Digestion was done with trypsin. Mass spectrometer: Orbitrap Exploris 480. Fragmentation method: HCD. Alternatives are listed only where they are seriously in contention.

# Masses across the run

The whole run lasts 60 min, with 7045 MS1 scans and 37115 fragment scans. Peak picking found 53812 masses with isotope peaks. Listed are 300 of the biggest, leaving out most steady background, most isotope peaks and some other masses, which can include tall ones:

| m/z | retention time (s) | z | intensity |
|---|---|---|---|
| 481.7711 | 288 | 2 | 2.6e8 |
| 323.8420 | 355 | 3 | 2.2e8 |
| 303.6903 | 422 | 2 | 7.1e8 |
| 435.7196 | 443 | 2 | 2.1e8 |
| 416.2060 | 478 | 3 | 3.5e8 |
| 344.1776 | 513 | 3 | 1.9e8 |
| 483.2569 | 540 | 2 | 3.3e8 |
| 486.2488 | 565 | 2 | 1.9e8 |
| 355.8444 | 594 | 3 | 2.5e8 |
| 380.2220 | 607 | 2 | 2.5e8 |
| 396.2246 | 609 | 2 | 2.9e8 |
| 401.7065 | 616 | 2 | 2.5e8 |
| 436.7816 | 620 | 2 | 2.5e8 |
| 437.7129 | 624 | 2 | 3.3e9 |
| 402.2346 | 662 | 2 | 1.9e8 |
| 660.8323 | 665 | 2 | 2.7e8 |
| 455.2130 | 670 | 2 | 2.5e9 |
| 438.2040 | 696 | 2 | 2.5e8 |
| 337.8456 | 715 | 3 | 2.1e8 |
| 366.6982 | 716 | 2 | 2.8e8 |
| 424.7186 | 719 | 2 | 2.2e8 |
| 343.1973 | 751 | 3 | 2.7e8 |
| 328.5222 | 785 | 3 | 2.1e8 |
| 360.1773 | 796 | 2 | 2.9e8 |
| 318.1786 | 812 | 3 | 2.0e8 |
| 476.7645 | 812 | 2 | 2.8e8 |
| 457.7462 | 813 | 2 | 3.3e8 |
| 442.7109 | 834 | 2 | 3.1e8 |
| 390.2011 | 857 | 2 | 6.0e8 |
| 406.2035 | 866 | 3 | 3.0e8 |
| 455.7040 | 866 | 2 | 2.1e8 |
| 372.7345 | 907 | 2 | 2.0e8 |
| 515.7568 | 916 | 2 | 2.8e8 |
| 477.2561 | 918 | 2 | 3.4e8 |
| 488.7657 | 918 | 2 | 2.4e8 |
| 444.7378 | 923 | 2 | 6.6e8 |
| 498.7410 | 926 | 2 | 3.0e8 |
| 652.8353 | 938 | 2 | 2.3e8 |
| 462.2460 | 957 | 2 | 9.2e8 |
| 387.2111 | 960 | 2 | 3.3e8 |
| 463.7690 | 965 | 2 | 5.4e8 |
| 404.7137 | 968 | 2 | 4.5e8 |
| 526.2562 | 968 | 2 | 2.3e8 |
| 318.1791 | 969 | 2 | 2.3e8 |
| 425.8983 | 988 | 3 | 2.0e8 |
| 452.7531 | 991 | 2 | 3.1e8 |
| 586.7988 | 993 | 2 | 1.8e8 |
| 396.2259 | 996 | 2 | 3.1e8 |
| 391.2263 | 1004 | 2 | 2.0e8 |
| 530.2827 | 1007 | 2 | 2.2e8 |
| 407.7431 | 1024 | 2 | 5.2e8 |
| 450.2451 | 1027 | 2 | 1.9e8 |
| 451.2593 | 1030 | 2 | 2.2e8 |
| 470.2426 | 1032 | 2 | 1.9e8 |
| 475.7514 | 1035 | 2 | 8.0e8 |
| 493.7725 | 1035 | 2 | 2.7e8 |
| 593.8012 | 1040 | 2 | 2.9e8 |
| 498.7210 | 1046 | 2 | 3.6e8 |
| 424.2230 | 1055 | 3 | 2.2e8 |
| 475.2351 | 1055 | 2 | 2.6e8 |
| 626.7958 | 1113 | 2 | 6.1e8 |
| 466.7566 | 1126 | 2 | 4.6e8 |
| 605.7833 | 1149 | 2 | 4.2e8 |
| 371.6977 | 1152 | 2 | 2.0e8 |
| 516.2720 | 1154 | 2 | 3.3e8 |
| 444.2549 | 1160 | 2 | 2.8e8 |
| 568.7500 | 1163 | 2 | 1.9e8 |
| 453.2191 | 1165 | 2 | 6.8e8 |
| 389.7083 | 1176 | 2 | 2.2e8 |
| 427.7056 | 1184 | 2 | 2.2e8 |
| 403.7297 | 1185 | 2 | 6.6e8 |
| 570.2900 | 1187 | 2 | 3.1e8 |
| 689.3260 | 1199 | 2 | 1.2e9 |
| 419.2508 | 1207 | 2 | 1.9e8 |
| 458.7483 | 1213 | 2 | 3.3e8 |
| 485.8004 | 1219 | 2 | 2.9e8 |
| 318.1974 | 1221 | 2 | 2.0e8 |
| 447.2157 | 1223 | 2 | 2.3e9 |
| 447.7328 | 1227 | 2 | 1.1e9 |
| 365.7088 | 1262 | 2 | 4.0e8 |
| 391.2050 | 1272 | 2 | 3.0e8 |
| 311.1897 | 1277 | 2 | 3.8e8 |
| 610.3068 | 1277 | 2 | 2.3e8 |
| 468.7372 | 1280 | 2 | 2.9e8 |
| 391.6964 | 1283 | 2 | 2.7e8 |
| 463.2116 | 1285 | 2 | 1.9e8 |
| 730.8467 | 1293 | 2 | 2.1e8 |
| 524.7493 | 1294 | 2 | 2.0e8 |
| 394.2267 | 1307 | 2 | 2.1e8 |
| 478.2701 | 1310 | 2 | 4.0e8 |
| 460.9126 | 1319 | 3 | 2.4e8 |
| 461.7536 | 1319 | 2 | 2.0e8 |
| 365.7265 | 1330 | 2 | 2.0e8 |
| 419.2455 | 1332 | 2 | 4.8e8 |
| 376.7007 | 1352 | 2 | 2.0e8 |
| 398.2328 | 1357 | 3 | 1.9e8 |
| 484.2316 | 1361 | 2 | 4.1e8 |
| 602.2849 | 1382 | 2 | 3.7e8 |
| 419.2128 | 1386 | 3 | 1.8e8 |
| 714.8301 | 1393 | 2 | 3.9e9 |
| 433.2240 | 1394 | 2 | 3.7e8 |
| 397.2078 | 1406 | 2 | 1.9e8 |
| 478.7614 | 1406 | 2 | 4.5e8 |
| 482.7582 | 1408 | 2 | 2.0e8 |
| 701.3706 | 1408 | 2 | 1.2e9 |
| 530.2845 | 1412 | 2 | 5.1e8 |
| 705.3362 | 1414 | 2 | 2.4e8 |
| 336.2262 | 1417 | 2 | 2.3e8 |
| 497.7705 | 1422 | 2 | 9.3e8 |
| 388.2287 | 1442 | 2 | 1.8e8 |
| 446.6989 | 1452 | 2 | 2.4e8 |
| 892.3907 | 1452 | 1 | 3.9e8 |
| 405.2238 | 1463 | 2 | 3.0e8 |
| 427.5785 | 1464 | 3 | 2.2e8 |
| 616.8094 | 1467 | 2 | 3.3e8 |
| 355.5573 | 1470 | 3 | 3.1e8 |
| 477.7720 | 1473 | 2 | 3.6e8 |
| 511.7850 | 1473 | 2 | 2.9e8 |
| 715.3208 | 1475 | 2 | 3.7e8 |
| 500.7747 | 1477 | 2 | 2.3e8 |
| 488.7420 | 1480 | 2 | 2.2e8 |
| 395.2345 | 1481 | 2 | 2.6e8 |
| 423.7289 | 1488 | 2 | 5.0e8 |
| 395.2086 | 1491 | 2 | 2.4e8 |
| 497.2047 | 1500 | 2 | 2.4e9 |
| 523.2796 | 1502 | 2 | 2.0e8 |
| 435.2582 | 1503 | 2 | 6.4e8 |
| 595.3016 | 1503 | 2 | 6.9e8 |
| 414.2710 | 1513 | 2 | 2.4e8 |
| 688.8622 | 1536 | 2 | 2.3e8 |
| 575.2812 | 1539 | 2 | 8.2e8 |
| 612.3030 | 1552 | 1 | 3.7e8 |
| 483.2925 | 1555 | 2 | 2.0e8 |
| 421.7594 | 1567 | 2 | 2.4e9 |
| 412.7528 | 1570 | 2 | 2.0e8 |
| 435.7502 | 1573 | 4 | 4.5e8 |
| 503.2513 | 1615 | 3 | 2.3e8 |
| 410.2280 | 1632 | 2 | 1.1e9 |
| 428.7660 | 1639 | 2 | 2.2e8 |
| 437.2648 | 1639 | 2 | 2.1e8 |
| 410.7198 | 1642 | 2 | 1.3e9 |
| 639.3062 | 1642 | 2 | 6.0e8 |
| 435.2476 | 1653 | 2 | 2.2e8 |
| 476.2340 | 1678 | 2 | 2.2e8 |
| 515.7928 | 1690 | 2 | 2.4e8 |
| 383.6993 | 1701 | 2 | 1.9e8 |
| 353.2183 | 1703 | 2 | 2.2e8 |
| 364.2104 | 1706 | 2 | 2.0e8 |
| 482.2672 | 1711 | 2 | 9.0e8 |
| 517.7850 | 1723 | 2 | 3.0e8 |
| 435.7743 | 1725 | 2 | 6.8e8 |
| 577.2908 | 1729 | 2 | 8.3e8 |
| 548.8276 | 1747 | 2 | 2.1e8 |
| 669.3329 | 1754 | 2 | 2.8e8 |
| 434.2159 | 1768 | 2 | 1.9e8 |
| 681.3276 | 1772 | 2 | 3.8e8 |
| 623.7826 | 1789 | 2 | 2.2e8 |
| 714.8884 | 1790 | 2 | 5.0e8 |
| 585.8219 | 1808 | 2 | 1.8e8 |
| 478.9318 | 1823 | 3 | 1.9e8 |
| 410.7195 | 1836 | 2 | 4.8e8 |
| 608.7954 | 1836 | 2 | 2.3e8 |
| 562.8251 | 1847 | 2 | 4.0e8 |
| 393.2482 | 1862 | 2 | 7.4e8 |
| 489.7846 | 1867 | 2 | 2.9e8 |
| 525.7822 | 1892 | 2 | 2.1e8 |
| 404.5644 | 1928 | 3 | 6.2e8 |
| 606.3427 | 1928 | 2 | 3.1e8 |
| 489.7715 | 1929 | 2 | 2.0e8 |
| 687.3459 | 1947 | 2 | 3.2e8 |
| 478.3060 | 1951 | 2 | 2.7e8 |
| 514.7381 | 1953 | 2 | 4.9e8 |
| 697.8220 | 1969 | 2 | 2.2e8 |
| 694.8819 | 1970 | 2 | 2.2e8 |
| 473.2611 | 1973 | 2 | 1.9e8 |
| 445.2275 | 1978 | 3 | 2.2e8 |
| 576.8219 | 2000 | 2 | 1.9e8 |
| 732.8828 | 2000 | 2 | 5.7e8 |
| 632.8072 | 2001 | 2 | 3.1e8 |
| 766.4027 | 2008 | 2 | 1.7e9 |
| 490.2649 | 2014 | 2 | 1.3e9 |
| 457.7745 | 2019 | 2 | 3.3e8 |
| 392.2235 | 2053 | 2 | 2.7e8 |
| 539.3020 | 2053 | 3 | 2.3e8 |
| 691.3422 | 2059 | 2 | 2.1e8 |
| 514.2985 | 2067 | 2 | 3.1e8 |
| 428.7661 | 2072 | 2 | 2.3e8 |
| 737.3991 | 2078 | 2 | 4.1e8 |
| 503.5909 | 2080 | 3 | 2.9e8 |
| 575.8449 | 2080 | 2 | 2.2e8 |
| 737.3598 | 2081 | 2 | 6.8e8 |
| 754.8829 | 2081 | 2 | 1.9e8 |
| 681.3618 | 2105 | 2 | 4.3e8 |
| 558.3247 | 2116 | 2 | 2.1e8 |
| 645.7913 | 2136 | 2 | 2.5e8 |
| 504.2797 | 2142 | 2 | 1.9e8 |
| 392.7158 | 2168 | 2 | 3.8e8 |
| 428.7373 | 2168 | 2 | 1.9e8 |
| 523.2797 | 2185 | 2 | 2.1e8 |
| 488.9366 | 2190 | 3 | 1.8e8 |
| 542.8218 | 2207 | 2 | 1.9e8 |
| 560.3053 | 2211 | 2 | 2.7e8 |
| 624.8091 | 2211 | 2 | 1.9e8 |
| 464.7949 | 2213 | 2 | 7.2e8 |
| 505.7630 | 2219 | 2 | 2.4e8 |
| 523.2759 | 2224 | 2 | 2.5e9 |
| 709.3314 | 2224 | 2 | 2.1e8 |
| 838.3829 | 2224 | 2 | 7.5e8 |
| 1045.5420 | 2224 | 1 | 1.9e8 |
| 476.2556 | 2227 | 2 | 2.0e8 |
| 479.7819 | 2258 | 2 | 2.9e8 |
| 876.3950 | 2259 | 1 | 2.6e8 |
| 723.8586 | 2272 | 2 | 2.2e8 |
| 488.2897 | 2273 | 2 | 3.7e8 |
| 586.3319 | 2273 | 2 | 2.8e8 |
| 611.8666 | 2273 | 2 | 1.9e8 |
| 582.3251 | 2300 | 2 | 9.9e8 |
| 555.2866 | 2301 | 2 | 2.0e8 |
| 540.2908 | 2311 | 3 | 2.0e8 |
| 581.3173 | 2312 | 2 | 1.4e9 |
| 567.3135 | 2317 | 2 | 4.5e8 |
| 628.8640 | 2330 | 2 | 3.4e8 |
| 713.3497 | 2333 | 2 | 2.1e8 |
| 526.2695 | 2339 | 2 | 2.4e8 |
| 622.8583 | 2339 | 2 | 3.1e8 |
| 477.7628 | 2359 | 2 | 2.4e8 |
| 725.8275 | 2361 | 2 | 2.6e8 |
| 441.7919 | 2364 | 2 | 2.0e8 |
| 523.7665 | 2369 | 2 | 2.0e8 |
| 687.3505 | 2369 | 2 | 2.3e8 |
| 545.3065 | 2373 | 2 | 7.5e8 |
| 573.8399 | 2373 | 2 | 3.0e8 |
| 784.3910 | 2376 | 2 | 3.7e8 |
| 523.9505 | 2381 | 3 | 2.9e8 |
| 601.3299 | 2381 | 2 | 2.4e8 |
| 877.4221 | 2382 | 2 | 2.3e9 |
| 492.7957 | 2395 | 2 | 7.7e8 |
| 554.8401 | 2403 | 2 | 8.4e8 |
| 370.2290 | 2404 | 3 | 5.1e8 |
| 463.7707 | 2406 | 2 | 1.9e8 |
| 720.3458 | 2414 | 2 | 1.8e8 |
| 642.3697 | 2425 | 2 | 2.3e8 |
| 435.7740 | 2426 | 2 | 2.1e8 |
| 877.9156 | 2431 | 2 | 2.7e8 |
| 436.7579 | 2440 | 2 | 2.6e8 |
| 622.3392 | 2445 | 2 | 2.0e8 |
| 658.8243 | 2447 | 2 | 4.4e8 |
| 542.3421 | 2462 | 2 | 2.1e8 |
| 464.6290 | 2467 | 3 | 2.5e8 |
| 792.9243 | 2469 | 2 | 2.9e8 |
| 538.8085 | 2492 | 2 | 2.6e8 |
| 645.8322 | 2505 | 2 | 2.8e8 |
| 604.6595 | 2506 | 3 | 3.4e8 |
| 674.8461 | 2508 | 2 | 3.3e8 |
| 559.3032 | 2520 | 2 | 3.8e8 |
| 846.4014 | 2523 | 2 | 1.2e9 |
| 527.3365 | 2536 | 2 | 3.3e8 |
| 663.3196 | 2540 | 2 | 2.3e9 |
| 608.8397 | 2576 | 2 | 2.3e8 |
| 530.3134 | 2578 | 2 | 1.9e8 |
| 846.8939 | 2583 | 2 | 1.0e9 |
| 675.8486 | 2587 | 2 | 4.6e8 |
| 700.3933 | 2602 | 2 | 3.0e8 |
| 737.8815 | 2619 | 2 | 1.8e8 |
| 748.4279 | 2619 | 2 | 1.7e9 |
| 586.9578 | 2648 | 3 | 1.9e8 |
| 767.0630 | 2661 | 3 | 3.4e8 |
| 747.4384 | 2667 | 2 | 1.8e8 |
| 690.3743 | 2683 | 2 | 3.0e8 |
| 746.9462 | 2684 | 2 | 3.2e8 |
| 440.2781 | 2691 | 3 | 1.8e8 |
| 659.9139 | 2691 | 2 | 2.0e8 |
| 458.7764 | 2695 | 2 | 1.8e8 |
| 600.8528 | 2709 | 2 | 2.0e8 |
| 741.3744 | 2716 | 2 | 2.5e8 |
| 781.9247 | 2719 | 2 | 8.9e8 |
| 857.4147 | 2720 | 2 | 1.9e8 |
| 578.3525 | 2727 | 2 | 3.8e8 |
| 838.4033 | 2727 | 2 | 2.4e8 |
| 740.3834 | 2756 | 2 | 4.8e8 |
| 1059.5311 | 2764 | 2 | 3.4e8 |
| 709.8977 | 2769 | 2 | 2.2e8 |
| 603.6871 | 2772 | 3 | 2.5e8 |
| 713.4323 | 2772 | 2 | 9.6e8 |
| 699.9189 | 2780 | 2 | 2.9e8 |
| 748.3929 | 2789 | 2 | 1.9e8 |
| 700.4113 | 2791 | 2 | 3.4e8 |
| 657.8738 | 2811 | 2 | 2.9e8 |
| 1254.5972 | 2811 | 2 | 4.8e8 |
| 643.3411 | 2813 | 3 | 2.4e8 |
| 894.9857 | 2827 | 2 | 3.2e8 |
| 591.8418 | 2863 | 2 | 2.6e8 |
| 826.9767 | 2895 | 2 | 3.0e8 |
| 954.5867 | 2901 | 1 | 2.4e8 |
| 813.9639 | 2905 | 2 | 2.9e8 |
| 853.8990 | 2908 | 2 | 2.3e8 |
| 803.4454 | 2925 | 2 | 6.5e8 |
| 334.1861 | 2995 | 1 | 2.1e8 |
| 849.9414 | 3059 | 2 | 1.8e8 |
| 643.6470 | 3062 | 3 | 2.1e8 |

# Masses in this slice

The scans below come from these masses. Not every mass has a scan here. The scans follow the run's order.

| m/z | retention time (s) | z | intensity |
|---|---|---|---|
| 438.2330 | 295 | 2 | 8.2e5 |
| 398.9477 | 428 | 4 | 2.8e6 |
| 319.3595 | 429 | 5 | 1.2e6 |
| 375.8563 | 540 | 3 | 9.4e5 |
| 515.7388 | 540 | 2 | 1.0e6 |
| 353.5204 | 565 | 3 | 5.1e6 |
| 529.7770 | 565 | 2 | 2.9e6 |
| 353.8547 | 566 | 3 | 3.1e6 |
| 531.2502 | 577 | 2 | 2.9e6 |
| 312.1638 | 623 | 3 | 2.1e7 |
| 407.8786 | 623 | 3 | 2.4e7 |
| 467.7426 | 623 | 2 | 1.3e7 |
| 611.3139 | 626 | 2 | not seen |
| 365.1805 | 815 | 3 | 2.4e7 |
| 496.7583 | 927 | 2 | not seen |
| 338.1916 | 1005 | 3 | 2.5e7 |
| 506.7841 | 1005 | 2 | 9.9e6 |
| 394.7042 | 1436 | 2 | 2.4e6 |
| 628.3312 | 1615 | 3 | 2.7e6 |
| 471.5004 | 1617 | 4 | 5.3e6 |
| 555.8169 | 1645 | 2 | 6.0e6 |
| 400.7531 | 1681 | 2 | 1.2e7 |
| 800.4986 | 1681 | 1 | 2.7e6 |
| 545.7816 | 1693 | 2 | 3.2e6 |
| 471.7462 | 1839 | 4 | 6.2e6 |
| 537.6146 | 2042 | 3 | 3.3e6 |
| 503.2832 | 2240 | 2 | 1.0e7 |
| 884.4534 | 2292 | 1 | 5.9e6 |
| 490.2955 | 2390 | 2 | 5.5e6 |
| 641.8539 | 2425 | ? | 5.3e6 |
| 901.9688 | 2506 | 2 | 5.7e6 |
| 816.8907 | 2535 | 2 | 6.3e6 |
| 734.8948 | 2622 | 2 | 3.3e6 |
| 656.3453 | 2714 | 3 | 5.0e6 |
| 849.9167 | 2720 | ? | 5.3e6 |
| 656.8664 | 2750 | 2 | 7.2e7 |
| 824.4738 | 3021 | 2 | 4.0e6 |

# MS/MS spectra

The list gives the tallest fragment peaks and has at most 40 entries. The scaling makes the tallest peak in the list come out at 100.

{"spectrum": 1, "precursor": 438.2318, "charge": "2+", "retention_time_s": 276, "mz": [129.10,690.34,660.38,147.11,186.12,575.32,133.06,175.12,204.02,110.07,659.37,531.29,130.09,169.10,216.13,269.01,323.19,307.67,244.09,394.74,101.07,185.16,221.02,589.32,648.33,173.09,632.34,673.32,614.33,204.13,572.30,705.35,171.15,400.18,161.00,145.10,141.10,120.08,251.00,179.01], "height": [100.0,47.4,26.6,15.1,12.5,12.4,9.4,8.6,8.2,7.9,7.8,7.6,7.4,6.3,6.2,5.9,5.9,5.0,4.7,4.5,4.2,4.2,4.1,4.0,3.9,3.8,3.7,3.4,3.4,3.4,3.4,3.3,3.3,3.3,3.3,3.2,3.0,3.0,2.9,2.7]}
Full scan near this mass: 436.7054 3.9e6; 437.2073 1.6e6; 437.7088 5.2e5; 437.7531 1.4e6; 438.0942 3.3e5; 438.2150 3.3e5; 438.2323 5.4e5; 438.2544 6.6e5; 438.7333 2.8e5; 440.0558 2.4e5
Call: GKN(+0.98)GELTR, uncertain; or GKDQDKGK, outside chance
Another sequence also explains some of the peaks.
Marked peaks for the leading candidate: {"y1": 175.12, "y5": 575.32, "y6": 690.34, "b2": 186.12, "y6-NH3": 673.32, "b2-NH3": 169.10}

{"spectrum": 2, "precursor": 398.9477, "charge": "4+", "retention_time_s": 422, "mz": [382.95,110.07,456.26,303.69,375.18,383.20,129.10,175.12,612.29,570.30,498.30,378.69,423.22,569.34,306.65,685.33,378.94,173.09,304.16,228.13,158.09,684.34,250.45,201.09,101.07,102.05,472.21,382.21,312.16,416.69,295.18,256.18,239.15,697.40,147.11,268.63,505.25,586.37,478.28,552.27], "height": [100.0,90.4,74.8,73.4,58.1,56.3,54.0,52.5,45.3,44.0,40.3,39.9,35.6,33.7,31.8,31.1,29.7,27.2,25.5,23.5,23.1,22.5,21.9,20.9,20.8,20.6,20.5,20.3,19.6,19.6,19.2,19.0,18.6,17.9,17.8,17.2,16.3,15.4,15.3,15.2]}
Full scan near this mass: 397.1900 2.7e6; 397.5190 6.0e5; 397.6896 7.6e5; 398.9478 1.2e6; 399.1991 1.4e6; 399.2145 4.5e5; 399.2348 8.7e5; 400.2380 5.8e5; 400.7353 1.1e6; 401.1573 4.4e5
Call: VRIEAQM(+15.99)HGGGHER, secure
Marked peaks: {"y1": 175.12, "y2": 304.16, "y6": 612.29, "y6 2+": 306.65, "y7 2+": 375.18, "y7 3+": 250.45, "b2": 256.18, "b4": 498.30, "b5": 569.34, "b6": 697.40, "y1-NH3": 158.09, "b2-NH3": 239.15, "parent-CH4SO 4+": 382.95, "imm. Q": 101.07, "imm. E": 102.05, "imm. H": 110.07, "parent-CH4SO 4+ 13C": 383.20}

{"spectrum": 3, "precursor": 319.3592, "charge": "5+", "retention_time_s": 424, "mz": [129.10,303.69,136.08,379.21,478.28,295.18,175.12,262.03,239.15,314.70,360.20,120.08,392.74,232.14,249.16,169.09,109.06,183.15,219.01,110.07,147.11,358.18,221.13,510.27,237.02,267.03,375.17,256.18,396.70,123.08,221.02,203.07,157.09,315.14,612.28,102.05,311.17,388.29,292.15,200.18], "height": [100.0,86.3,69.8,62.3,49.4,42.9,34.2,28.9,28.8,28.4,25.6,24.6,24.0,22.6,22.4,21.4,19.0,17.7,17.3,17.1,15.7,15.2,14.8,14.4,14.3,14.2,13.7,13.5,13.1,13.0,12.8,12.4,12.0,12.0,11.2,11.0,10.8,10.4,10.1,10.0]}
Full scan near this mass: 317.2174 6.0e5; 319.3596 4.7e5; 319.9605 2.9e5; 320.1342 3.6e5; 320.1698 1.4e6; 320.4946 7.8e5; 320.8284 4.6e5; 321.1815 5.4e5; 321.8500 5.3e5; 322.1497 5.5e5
Same neutral mass as scan 2, in a different charge state and at about the same time. The peaks in common include that scan's b2, y1, y6 and y7 2+.
Call: VRIEAQM(+15.99)HGGGHER, probable
Marked peaks: {"y1": 175.12, "y6": 612.28, "y7 2+": 375.17, "b2": 256.18, "b2-NH3": 239.15, "b2-NH3 2+": 120.08, "imm. E": 102.05, "imm. H": 110.07}

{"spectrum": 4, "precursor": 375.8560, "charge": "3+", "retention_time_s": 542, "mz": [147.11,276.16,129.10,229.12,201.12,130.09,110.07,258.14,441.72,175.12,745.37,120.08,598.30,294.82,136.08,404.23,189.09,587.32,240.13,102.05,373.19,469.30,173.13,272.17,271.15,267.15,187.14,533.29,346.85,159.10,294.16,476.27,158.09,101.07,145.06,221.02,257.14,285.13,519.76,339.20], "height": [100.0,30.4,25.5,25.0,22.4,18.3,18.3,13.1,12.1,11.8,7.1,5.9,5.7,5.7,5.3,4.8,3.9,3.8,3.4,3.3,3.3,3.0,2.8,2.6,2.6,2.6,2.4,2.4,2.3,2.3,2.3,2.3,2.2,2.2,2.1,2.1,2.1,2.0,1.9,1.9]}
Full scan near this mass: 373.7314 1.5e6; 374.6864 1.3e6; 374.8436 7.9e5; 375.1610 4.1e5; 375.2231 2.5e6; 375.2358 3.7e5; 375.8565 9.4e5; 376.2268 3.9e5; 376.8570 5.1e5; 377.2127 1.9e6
Call: SGVHFGHQTR, secure
Marked peaks: {"y1": 175.12, "y3": 404.23, "y4 2+": 271.15, "y5": 598.30, "y6": 745.37, "y6 2+": 373.19, "y7 2+": 441.72, "y7 3+": 294.82, "y9 2+": 519.76, "y9 3+": 346.85, "b2": 145.06, "y1-NH3": 158.09, "imm. Q": 101.07, "imm. H": 110.07, "imm. F": 120.08}

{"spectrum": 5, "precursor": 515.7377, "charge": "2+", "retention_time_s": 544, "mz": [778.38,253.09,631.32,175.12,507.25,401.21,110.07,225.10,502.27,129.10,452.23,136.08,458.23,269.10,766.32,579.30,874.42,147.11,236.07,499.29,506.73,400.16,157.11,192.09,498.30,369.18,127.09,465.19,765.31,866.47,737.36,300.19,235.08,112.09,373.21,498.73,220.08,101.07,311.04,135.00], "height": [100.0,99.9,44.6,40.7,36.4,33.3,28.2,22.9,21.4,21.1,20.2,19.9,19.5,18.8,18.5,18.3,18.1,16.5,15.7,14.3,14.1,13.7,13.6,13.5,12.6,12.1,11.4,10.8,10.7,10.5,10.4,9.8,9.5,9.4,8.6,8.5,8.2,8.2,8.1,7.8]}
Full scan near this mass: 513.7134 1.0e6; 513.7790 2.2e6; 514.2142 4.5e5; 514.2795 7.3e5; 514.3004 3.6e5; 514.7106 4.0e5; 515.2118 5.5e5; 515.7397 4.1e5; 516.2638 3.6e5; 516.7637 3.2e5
Call: DHFEAQGAR, secure
Marked peaks: {"y1": 175.12, "y5": 502.27, "y6": 631.32, "y7": 778.38, "y8 2+": 458.23, "b2": 253.09, "b3": 400.16, "y1-H2O": 157.11, "b2-H2O": 235.08, "a2": 225.10, "parent-H2O 2+": 506.73, "imm. Q": 101.07, "imm. H": 110.07, "imm. R-NH3": 112.09}
Probably co-isolated: RHGLDNYR [z=2] - y3 452.23, b5 579.30, y6 737.36, y7 874.42

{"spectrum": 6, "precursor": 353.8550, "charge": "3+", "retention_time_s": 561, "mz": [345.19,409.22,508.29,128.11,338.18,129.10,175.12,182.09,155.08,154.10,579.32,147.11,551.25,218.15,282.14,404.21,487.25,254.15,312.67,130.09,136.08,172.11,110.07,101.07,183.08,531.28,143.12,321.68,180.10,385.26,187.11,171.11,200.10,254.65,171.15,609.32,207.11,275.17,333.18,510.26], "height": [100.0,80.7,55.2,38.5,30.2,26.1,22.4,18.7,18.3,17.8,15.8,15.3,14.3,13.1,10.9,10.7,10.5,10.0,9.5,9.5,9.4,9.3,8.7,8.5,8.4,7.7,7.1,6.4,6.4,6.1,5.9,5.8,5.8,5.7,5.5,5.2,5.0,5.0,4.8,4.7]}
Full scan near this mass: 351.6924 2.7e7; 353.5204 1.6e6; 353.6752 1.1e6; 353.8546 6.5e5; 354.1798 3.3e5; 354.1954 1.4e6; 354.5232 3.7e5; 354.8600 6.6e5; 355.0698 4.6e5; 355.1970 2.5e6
Call: NDGKLPTDAK isolated at M+1, probable
Marked peaks: {"y1": 147.11, "y2": 218.15, "y3": 333.18, "y5": 531.28, "y1-H2O": 129.10, "y1-NH3": 130.09}

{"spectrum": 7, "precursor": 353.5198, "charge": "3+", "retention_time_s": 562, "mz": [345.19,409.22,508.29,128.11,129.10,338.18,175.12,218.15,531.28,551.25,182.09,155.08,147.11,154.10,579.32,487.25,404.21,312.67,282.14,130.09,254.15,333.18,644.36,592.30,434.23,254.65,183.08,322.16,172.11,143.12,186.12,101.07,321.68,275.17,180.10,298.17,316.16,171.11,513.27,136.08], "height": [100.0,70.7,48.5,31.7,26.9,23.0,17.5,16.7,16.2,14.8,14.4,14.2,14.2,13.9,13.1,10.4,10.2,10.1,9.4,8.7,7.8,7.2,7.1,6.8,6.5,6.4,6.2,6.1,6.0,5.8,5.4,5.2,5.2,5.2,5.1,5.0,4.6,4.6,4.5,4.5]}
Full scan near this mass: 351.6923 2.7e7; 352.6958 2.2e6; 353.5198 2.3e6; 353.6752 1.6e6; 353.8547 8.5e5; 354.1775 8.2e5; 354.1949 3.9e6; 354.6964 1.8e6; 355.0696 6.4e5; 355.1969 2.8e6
Call: NDGKLPTDAK, probable
Marked peaks: {"y1": 147.11, "y2": 218.15, "y3": 333.18, "y4": 434.23, "y5": 531.28, "y6": 644.36, "y1-H2O": 129.10, "y1-NH3": 130.09, "y5-H2O": 513.27}

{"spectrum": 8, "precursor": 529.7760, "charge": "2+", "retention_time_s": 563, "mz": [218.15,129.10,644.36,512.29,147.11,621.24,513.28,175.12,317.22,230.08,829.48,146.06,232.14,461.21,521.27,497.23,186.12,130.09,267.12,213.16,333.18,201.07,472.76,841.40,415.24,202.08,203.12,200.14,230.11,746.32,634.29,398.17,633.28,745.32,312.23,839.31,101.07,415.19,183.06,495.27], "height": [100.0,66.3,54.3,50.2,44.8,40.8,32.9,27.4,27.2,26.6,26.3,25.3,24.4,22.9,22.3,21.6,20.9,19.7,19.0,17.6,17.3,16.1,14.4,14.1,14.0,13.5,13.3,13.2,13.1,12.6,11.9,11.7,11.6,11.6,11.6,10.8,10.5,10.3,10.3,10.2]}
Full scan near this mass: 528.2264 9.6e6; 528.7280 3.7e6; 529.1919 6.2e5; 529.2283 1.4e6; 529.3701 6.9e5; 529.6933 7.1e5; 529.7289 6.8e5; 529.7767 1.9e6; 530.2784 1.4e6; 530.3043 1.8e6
The same neutral mass as scan 7, in a different charge state and at about the same time. Shared peaks include that scan's y1, y2, y3 and y6.
Call: NDGKLPTDAK, secure
Marked peaks: {"y1": 147.11, "y2": 218.15, "y3": 333.18, "y6": 644.36, "y8": 829.48, "y8 2+": 415.24, "y9 2+": 472.76, "b2": 230.08, "b4": 415.19, "b8": 841.40, "y1-H2O": 129.10, "y1-NH3": 130.09, "y2-H2O": 200.14, "b4-NH3": 398.17, "a2": 202.08, "parent-NH3 2+": 521.27, "int GK": 186.12}

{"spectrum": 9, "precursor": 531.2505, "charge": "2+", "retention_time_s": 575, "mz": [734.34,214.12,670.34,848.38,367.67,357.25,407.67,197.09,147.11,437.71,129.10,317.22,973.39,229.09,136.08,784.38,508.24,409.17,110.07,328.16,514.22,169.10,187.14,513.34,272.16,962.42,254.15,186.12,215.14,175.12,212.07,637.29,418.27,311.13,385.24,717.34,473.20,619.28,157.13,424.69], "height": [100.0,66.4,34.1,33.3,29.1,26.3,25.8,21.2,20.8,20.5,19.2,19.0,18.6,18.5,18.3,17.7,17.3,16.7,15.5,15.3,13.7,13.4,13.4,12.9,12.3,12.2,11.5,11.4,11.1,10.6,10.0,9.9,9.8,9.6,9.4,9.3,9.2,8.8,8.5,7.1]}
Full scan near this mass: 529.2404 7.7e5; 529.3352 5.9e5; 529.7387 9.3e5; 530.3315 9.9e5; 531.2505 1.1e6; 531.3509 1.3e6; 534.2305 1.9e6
Call: VNNPEVM(+15.99)DK, secure
Marked peaks: {"y1": 147.11, "y3": 409.17, "y4": 508.24, "y5": 637.29, "y6": 734.34, "y6 2+": 367.67, "y7": 848.38, "y7 2+": 424.69, "y8": 962.42, "b2": 214.12, "b3": 328.16, "y1-H2O": 129.10, "y5-H2O": 619.28, "y6-CH4SO": 670.34, "y7-CH4SO": 784.38, "y8-NH3 2+": 473.20, "b2-NH3": 197.09, "b3-NH3": 311.13, "a2": 186.12, "int NN": 229.09}

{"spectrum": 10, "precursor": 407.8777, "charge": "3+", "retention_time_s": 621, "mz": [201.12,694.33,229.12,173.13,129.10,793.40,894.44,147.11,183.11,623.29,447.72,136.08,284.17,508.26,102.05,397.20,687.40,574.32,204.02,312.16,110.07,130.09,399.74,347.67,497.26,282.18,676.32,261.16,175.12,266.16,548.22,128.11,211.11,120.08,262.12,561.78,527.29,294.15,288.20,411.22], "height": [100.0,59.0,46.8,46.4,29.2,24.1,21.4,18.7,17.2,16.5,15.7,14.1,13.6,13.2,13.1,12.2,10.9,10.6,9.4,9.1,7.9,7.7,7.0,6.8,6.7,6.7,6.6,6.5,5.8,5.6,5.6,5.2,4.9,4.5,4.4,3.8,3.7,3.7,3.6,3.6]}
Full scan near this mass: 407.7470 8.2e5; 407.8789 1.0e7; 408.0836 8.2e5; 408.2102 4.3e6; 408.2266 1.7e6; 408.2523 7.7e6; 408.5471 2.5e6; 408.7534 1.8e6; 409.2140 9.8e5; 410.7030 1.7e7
Call: VEVTVADSHHK, secure
Marked peaks: {"y1": 147.11, "y2": 284.17, "y4": 508.26, "y5": 623.29, "y6": 694.33, "y6 2+": 347.67, "y7": 793.40, "y7 2+": 397.20, "y8": 894.44, "y8 2+": 447.72, "y9 2+": 497.26, "y10 2+": 561.78, "b2": 229.12, "y1-H2O": 129.10, "y1-NH3": 130.09, "y2-H2O": 266.16, "y6-H2O": 676.32, "b2-H2O": 211.11, "b4-H2O": 411.22, "a2": 201.12, "imm. E": 102.05, "imm. H": 110.07}

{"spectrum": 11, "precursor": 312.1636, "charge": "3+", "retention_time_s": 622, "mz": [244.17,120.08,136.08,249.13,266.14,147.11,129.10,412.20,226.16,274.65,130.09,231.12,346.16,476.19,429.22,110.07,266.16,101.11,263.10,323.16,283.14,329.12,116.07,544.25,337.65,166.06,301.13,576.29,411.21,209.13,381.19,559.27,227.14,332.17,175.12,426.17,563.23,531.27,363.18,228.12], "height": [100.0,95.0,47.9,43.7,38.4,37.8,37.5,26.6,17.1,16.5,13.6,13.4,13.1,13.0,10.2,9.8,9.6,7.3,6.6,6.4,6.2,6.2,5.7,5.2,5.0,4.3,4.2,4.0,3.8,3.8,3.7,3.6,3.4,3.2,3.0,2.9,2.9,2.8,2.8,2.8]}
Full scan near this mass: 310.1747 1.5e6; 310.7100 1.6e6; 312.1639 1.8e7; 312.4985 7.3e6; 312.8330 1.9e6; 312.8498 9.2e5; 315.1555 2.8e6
Call: KHYFDPK, secure
Marked peaks: {"y1": 147.11, "y2": 244.17, "b2": 266.16, "b3": 429.22, "b4": 576.29, "b5 2+": 346.16, "y1-H2O": 129.10, "y1-NH3": 130.09, "y2-H2O": 226.16, "y2-NH3": 227.14, "b2-NH3": 249.13, "b3-H2O": 411.21, "b3-NH3": 412.20, "b4-NH3": 559.27, "b5-NH3 2+": 337.65, "a1": 101.11, "int FD": 263.10, "int HY": 301.13, "int YFD": 426.17, "int HYFD": 563.23, "imm. H": 110.07, "imm. F": 120.08, "imm. Y": 136.08}

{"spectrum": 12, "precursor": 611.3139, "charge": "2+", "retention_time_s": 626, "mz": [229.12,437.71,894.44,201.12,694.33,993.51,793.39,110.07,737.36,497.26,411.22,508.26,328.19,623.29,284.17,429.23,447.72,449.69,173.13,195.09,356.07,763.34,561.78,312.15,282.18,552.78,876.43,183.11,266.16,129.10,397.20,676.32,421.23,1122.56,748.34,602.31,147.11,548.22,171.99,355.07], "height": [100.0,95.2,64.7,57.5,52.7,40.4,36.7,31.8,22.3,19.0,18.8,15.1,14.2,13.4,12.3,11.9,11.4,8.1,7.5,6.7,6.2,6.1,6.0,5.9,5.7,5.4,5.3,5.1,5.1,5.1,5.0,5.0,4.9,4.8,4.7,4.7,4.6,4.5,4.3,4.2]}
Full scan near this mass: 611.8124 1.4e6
Same neutral mass as scan 10, at another charge and at about the same time. The peaks in common include that scan's y5, y6, y7, y7 2+, y8, y8 2+, y9 2+ and y10 2+.
Call: VEVTVADSHHK, secure
Marked peaks: {"y1": 147.11, "y2": 284.17, "y3": 421.23, "y4": 508.26, "y5": 623.29, "y6": 694.33, "y7": 793.39, "y7 2+": 397.20, "y8": 894.44, "y8 2+": 447.72, "y9": 993.51, "y9 2+": 497.26, "y10": 1122.56, "y10 2+": 561.78, "b2": 229.12, "b3": 328.19, "b4": 429.23, "y1-H2O": 129.10, "y2-H2O": 266.16, "y6-H2O": 676.32, "y8-H2O": 876.43, "y10-H2O 2+": 552.78, "b4-H2O": 411.22, "a2": 201.12, "parent-H2O 2+": 602.31, "imm. H": 110.07}

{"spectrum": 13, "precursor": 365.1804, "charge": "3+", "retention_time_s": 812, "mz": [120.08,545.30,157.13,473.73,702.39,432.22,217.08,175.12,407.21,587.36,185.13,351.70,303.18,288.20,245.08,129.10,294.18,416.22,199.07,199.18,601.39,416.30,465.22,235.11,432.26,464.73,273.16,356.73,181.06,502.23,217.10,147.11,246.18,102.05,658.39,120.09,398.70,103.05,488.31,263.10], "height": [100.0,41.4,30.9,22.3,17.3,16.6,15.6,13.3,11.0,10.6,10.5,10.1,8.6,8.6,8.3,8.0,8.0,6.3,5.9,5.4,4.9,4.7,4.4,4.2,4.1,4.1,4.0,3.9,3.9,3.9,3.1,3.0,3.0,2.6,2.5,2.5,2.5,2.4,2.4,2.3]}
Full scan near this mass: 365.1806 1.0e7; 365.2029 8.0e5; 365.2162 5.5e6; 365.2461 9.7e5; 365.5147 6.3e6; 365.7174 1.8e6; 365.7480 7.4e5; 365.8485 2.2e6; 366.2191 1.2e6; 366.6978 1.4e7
Call: FDEDGNKIR, secure
Marked peaks: {"y1": 175.12, "y2": 288.20, "y3": 416.30, "y5": 587.36, "y5 2+": 294.18, "y6": 702.39, "y6 2+": 351.70, "y7 2+": 416.22, "y8 2+": 473.73, "b2": 263.10, "y7-H2O 2+": 407.21, "y8-H2O 2+": 464.73, "y8-NH3 2+": 465.22, "a2": 235.11, "int DE-CO": 217.08, "int DE": 245.08, "imm. E": 102.05, "imm. F": 120.08}

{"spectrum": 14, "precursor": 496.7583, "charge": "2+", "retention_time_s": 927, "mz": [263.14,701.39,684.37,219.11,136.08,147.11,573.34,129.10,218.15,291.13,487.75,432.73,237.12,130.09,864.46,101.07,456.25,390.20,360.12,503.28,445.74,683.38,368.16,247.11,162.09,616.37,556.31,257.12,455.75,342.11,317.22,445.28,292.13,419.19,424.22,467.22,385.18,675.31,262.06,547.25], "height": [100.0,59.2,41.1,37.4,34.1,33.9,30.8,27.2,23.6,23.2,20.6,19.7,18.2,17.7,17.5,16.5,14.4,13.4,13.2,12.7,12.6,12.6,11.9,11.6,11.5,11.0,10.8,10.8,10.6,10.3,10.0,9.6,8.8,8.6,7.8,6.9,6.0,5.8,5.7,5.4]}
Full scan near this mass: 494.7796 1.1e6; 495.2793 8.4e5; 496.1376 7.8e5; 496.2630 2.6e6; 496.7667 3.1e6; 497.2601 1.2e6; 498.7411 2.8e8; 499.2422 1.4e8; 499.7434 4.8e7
Call: QTM(+15.99)LINEK, secure
Marked peaks: {"y1": 147.11, "y3": 390.20, "y4": 503.28, "y5": 616.37, "y7": 864.46, "y7 2+": 432.73, "y1-H2O": 129.10, "y1-NH3": 130.09, "y7-NH3 2+": 424.22, "b3-NH3": 360.12, "a1": 101.07, "parent-H2O 2+": 487.75}

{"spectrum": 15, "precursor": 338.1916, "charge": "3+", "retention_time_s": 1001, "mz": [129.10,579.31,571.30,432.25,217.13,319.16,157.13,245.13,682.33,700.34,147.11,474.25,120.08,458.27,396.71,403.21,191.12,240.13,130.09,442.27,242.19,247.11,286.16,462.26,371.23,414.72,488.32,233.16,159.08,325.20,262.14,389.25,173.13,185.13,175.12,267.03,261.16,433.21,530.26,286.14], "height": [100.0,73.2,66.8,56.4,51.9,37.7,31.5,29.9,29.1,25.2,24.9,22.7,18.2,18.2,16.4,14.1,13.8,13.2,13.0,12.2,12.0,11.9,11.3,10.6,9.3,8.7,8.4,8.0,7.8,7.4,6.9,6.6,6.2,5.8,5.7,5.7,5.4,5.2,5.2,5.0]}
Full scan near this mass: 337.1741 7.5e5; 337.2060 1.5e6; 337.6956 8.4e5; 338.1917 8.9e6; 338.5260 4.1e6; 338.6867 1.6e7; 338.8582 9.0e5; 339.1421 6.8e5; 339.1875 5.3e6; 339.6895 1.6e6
Call: ALKEPARPM, secure
Marked peaks: {"y2": 247.11, "y3": 403.21, "y4": 474.25, "y5": 571.30, "y5 2+": 286.16, "y6": 700.34, "y7 2+": 414.72, "b2": 185.13, "b4": 442.27, "y6-H2O": 682.33, "y8-H2O 2+": 462.26, "b5-H2O 2+": 261.16, "a2": 157.13, "int PAR": 325.20, "int LKE": 371.23}

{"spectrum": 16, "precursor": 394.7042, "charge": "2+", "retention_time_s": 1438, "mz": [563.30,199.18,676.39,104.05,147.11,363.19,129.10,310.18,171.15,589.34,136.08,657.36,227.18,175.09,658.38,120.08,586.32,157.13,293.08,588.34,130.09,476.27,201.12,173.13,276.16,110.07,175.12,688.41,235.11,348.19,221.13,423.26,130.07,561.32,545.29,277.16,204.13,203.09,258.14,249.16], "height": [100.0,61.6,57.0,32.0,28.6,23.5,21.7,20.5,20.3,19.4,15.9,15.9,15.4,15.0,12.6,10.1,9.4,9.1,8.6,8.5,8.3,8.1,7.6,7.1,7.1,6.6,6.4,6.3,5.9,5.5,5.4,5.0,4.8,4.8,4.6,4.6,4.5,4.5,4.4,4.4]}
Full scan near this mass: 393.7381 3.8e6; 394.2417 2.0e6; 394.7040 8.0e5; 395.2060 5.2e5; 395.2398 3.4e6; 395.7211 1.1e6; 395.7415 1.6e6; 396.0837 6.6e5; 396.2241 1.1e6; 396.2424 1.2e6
Call: no confident match

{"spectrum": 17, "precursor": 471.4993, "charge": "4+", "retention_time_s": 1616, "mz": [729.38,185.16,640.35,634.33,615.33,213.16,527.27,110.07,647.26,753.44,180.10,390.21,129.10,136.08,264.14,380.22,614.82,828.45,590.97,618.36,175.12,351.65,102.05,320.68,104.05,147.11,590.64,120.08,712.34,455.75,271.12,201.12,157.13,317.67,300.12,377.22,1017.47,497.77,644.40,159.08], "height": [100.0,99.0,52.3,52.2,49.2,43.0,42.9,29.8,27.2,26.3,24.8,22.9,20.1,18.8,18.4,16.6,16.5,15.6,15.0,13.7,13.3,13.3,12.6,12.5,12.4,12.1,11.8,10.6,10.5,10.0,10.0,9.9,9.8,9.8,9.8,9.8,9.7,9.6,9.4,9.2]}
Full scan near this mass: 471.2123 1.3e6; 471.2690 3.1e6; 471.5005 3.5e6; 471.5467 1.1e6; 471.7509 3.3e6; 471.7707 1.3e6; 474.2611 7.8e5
Call: LM(+15.99)DKVENGNIILHTNR, probable
Marked peaks: {"y1": 175.12, "y3": 390.21, "y4": 527.27, "y4 2+": 264.14, "y5": 640.35, "y5 2+": 320.68, "y6": 753.44, "y6 2+": 377.22, "y15 3+": 590.64, "b9": 1017.47, "imm. E": 102.05, "imm. M": 104.05, "imm. H": 110.07, "y15 3+ 13C": 590.97}

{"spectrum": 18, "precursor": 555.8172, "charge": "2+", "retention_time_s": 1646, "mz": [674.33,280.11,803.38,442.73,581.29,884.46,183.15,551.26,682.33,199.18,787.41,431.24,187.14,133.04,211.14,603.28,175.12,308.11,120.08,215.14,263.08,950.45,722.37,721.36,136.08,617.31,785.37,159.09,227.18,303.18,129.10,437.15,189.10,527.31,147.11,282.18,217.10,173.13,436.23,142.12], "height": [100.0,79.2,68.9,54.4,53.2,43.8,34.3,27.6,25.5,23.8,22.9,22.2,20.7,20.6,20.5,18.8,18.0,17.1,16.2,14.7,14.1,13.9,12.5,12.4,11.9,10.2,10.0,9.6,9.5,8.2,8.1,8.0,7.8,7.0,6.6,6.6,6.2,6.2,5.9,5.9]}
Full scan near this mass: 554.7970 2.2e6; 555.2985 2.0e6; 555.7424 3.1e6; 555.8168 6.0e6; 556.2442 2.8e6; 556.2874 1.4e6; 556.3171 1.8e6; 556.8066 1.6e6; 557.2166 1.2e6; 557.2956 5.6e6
Call: ILPLAGDQQR, secure
Marked peaks: {"y1": 175.12, "y2": 303.18, "y3": 431.24, "y5": 603.28, "y7": 787.41, "y8": 884.46, "y8 2+": 442.73, "b2": 227.18, "a2": 199.18, "int PLA": 282.18}

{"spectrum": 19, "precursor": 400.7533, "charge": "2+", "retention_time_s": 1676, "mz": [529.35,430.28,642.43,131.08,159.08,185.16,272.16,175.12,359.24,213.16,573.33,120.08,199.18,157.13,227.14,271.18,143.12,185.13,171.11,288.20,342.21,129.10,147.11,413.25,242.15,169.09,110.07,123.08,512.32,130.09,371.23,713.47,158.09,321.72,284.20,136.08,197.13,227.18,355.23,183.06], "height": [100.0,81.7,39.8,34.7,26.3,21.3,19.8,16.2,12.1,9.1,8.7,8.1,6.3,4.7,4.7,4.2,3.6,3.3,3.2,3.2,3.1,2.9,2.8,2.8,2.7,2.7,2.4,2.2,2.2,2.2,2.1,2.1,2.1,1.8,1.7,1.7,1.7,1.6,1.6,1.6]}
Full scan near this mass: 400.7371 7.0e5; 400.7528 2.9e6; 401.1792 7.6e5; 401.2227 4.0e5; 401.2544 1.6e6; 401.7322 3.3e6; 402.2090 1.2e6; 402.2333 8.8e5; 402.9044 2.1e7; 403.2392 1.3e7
Call: SAIVAALR, secure
Marked peaks: {"y1": 175.12, "y2": 288.20, "y3": 359.24, "y4": 430.28, "y5": 529.35, "y6": 642.43, "y6 2+": 321.72, "y7": 713.47, "b2": 159.08, "b3": 272.16, "b4": 371.23, "y1-NH3": 158.09, "y2-NH3": 271.18, "y3-NH3": 342.21, "y4-NH3": 413.25, "y5-NH3": 512.32, "a2": 131.08, "int VA-CO": 143.12, "int AI-CO": 157.13, "int VA": 171.11, "int AI": 185.13, "int IV-CO": 185.16, "int IV": 213.16, "int VAA": 242.15, "int AIV": 284.20, "int AIVA": 355.23}

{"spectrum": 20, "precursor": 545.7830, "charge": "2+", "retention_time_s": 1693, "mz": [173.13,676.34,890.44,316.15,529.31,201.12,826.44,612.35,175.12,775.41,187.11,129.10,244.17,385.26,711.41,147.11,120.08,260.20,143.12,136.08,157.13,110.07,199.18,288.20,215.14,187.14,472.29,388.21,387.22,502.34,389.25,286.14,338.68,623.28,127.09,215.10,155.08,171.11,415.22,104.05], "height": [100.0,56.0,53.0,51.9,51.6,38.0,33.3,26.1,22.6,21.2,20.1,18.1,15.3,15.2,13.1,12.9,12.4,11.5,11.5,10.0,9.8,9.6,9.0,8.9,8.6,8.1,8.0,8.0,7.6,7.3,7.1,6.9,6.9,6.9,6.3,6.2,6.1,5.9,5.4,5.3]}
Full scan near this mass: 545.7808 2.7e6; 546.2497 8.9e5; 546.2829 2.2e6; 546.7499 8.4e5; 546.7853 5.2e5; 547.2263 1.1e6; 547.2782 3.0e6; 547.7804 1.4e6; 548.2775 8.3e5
Call: SLDVM(+15.99)GSPIR, secure
Marked peaks: {"y1": 175.12, "y2": 288.20, "y3": 385.26, "y4": 472.29, "y5": 529.31, "y6": 676.34, "y6 2+": 338.68, "y7": 775.41, "y7 2+": 388.21, "y8": 890.44, "b2": 201.12, "b3": 316.15, "b4": 415.22, "y6-CH4SO": 612.35, "y7-CH4SO": 711.41, "y8-CH4SO": 826.44, "a2": 173.13, "a4": 387.22, "int DV-CO": 187.11, "int DV": 215.10, "imm. M": 104.05}

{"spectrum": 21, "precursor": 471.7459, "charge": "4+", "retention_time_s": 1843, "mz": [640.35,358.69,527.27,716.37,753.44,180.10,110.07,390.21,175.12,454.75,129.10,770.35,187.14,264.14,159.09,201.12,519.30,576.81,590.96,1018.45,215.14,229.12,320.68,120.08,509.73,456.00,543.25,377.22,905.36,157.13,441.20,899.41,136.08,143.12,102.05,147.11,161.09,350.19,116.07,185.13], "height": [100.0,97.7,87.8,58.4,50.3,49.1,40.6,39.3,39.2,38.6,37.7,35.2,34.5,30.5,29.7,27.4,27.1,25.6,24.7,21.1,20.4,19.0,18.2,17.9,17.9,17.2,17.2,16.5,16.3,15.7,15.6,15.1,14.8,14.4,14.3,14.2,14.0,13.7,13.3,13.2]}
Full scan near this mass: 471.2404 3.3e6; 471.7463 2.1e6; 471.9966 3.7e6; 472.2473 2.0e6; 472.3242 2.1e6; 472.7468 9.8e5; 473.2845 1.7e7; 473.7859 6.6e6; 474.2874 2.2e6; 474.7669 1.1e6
Relative to scan 17, this peptide measures about 0.99 Da heavier. Recurring here: that scan's y1, y3, y4, y4 2+, y5, y5 2+, y6 and y6 2+. Shifted by that mass, divided by the ion's charge: scan 17's b9 to 1018.45, y15 3+ to 590.96.
Call: LM(+15.99)DKVEN(+0.98)GNIILHTNR, probable
Marked peaks: {"y1": 175.12, "y3": 390.21, "y4": 527.27, "y4 2+": 264.14, "y5": 640.35, "y5 2+": 320.68, "y6": 753.44, "y6 2+": 377.22, "y9 2+": 519.30, "y10 2+": 576.81, "y15 3+": 590.96, "b9": 1018.45, "b9 2+": 509.73, "int VE-CO": 201.12, "int VE": 229.12, "imm. E": 102.05, "imm. H": 110.07}

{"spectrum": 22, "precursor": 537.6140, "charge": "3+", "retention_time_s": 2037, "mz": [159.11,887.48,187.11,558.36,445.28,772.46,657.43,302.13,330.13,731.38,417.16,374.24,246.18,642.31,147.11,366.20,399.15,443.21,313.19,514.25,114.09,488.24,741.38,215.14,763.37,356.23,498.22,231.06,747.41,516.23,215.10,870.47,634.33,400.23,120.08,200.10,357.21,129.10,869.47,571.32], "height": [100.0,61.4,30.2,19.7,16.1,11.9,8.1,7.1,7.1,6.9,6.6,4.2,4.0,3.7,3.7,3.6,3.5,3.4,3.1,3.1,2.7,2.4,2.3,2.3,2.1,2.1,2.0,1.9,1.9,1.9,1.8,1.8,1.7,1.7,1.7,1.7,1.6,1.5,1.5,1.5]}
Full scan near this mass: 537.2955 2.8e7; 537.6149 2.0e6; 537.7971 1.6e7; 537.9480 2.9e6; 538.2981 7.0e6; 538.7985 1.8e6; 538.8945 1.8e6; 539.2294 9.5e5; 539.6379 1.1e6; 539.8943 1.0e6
Call: TQHELATVPSFPQR, uncertain
Marked peaks: {"y3": 400.23, "y5": 634.33, "y6": 731.38, "y6 2+": 366.20, "b7-H2O": 763.37, "imm. F": 120.08}
Probably co-isolated: SVDDVIAQVK [z=2] - y1 147.11, b2 187.11, y2 246.18, b3 302.13, y3 374.24, b4 417.16, y4 445.28, b5 516.23, y5 558.36, y6 657.43, y7 772.46, y8 887.48

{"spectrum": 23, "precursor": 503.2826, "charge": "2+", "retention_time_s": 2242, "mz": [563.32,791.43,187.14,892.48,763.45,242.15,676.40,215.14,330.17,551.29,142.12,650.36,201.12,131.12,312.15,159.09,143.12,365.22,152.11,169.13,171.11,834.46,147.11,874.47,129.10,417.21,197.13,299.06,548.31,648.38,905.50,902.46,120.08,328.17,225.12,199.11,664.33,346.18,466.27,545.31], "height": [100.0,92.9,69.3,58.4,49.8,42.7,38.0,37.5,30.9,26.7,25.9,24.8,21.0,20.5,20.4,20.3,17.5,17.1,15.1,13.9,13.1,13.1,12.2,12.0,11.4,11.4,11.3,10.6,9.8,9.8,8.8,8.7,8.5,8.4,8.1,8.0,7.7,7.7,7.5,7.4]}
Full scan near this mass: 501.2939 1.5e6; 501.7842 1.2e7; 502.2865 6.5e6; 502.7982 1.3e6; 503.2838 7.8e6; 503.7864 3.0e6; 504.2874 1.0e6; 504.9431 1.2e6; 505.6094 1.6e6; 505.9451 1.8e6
Call: LTDLPTFAK, secure
Marked peaks: {"y1": 147.11, "y3": 365.22, "y4": 466.27, "y5": 563.32, "y6": 676.40, "y7": 791.43, "y8": 892.48, "b2": 215.14, "b3": 330.17, "y1-H2O": 129.10, "y2-NH3": 201.12, "y4-NH3 2+": 225.12, "y5-H2O": 545.31, "y8-H2O": 874.47, "b2-H2O": 197.13, "b3-H2O": 312.15, "a2": 187.14, "int PT-CO": 171.11, "int PT": 199.11, "int PTF-H2O": 328.17, "int PTF": 346.18, "int PTFA": 417.21, "imm. F": 120.08}

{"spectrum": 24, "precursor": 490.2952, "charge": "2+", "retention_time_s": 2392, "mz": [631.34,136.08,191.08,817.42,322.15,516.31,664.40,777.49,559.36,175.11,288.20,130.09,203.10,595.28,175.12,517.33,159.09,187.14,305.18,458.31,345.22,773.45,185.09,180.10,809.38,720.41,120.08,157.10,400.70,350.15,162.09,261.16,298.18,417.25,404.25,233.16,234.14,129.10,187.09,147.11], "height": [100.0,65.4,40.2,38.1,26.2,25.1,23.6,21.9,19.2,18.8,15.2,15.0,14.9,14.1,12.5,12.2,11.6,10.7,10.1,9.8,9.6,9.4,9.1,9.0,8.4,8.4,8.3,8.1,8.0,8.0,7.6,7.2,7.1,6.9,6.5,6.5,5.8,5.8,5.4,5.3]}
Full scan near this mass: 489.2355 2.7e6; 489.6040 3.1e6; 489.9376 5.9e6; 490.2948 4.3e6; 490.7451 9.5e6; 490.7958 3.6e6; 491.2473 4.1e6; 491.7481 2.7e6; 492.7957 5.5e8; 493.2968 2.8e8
Call: TTLFLVASK, secure
Marked peaks: {"y1": 147.11, "y2": 234.14, "y3": 305.18, "y4": 404.25, "y5": 517.33, "y6": 664.40, "y7": 777.49, "b2": 203.10, "y1-H2O": 129.10, "y1-NH3": 130.09, "b2-H2O": 185.09, "b3-H2O": 298.18, "a2": 175.11, "imm. F": 120.08}

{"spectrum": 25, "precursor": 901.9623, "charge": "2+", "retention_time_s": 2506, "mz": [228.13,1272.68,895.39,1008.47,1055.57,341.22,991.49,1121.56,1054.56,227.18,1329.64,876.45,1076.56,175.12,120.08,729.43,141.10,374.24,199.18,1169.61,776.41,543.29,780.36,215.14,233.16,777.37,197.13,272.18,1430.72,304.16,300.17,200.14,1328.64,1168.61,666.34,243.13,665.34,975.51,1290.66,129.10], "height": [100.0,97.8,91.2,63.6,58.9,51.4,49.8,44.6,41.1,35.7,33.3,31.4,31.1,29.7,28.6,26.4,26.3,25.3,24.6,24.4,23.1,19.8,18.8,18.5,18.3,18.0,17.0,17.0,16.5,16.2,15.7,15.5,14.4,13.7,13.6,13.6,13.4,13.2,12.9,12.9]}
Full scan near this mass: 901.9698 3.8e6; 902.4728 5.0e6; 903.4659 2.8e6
Call: ELEGTPVTVVTASVDER isolated at M+1, secure
Marked peaks: {"y1": 175.12, "y2": 304.16, "y7": 777.37, "y8": 876.45, "y9": 975.51, "y10": 1076.56, "y12": 1272.68, "b2": 243.13, "a2": 215.14}

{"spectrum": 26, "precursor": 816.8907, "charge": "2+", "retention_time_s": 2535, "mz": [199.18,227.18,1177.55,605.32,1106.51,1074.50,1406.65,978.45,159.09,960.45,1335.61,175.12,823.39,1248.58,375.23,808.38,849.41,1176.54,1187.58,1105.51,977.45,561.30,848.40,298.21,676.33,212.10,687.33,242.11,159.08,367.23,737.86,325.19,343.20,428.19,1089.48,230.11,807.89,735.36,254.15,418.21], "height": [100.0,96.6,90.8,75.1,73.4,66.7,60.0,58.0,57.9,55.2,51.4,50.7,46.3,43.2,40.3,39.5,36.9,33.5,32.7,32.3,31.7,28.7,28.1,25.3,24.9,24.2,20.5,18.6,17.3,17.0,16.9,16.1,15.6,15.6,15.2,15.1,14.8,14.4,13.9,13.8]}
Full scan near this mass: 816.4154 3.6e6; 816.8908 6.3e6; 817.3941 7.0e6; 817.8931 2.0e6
Call: ASTWLNHFDADSLR, secure
Marked peaks: {"y1": 175.12, "y3": 375.23, "y5": 561.30, "y6": 676.33, "y7": 823.39, "y8": 960.45, "y9": 1074.50, "y10": 1187.58, "y11 2+": 687.33, "y12 2+": 737.86, "b2": 159.08, "b3-H2O": 242.11, "b4-H2O": 428.19, "parent-H2O 2+": 807.89, "parent-NH3 2+": 808.38, "imm. W": 159.09}
Probably co-isolated: LLASAAQENEPFWR [z=2] - b2 227.18, b3 298.21, y4 605.32, y6 848.40, y7 977.45, y8 1105.51, y9 1176.54

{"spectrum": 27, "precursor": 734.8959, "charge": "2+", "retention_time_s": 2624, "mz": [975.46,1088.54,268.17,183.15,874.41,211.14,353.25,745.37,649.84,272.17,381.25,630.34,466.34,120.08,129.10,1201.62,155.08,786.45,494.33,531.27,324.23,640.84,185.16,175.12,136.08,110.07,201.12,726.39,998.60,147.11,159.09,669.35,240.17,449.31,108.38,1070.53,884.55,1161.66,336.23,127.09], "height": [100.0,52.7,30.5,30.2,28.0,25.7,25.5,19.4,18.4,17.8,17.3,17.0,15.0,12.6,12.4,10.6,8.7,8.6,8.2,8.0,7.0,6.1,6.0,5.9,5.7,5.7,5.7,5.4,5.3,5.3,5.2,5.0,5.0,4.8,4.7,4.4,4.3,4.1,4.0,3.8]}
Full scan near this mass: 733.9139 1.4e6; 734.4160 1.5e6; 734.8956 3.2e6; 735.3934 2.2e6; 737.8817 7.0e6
Call: LGPLLTEDVC(+57.02)VPR, secure
Marked peaks: {"y1": 175.12, "y2": 272.17, "y4": 531.27, "y5": 630.34, "y6": 745.37, "y7": 874.41, "y8": 975.46, "y9": 1088.54, "y10": 1201.62, "y11 2+": 649.84, "b3": 268.17, "b4": 381.25, "b5": 494.33, "y9-H2O": 1070.53, "y11-H2O 2+": 640.84, "y12-H2O 2+": 669.35, "a3": 240.17, "a4": 353.25, "a5": 466.34, "parent-NH3 2+": 726.39, "int GP-CO": 127.09, "int GP": 155.08, "int PL-CO": 183.15, "int PL": 211.14, "int PLL": 324.23}

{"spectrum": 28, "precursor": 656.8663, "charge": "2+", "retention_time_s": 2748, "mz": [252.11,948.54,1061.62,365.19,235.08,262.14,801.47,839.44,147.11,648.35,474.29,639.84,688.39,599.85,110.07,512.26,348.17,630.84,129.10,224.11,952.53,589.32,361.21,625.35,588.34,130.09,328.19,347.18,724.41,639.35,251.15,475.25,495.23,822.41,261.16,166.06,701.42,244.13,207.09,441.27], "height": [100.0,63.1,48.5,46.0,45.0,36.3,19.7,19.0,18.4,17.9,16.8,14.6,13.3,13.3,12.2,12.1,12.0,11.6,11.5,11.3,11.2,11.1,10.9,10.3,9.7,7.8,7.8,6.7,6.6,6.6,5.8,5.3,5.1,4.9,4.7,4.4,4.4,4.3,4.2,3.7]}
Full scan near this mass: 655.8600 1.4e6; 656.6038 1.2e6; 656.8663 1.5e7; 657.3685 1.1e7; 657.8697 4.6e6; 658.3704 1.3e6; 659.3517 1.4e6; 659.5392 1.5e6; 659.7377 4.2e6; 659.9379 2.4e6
Call: NHLFLVDLVDK, secure
Marked peaks: {"y1": 147.11, "y2": 262.14, "y3": 361.21, "y4": 474.29, "y5": 589.32, "y6": 688.39, "y7": 801.47, "y8": 948.54, "y9": 1061.62, "y10 2+": 599.85, "b2": 252.11, "b3": 365.19, "b4": 512.26, "b5": 625.35, "b6": 724.41, "b7": 839.44, "b8": 952.53, "y1-H2O": 129.10, "y1-NH3": 130.09, "y2-H2O": 244.13, "b2-NH3": 235.08, "b3-H2O": 347.18, "b3-NH3": 348.17, "b4-NH3": 495.23, "b7-NH3": 822.41, "a2": 224.11, "parent-NH3 2+": 648.35, "int HL": 251.15, "int LF": 261.16, "int LVD": 328.19, "int LVDL": 441.27, "int FLVD": 475.25, "imm. H": 110.07}

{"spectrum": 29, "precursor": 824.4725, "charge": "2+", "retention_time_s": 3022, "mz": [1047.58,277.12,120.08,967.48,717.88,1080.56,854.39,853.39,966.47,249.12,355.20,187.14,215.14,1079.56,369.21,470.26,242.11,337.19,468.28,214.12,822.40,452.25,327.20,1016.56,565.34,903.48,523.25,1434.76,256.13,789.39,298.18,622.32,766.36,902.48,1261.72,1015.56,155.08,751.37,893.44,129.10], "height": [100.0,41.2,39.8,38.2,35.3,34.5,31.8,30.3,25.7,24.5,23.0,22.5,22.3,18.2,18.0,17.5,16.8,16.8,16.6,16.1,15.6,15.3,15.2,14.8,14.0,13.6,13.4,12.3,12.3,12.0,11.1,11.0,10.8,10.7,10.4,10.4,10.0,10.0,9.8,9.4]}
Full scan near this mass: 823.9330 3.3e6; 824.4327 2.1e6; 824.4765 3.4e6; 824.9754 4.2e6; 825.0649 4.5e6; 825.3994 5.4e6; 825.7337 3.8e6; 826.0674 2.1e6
Call: TLTATLPAYLNALTGK, uncertain
Marked peaks: {"y10": 1047.58, "y12": 1261.72, "b2": 215.14, "y1-H2O": 129.10, "b3-H2O": 298.18, "b4-H2O": 369.21, "b5-H2O": 470.26, "a2": 187.14}
Probably co-isolated: FEVGEGIEKVETDFAAEVAAM(+15.99)SK [z=3] - b2 277.12, y5 523.25, y6 622.32, y7 751.37, y8 822.40, y9 893.44

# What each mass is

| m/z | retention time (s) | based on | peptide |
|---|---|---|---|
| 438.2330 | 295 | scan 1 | GKN(+0.98)GELTR (uncertain) |
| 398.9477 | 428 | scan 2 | VRIEAQM(+15.99)HGGGHER |
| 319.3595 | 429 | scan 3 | VRIEAQM(+15.99)HGGGHER |
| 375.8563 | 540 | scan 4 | SGVHFGHQTR |
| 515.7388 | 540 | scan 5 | DHFEAQGAR |
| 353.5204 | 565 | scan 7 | NDGKLPTDAK |
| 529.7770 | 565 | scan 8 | NDGKLPTDAK |
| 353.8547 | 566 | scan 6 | NDGKLPTDAK isolated at M+1 |
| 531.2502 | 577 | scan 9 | VNNPEVM(+15.99)DK |
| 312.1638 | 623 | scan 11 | KHYFDPK |
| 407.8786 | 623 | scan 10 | VEVTVADSHHK |
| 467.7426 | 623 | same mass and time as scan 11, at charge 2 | KHYFDPK |
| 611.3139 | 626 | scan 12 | VEVTVADSHHK |
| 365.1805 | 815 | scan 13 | FDEDGNKIR |
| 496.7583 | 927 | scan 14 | QTM(+15.99)LINEK |
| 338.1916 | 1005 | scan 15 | ALKEPARPM |
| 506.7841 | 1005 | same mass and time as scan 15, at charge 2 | ALKEPARPM |
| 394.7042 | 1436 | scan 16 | unknown |
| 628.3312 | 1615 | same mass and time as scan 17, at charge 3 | LM(+15.99)DKVENGNIILHTNR |
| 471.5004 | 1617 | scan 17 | LM(+15.99)DKVENGNIILHTNR |
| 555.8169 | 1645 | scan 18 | ILPLAGDQQR |
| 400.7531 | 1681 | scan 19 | SAIVAALR |
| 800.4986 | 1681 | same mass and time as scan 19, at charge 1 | SAIVAALR |
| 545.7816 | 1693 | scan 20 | SLDVM(+15.99)GSPIR |
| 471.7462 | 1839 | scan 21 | LM(+15.99)DKVEN(+0.98)GNIILHTNR |
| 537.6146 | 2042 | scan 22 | TQHELATVPSFPQR (uncertain) |
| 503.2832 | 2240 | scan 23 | LTDLPTFAK |
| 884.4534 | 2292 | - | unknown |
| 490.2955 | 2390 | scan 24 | TTLFLVASK |
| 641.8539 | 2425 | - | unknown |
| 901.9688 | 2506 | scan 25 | ELEGTPVTVVTASVDER isolated at M+1 |
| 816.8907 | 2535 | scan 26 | ASTWLNHFDADSLR |
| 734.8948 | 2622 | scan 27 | LGPLLTEDVC(+57.02)VPR |
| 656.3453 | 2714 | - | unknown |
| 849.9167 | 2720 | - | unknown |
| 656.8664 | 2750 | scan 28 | NHLFLVDLVDK |
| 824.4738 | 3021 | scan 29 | TLTATLPAYLNALTGK (uncertain) |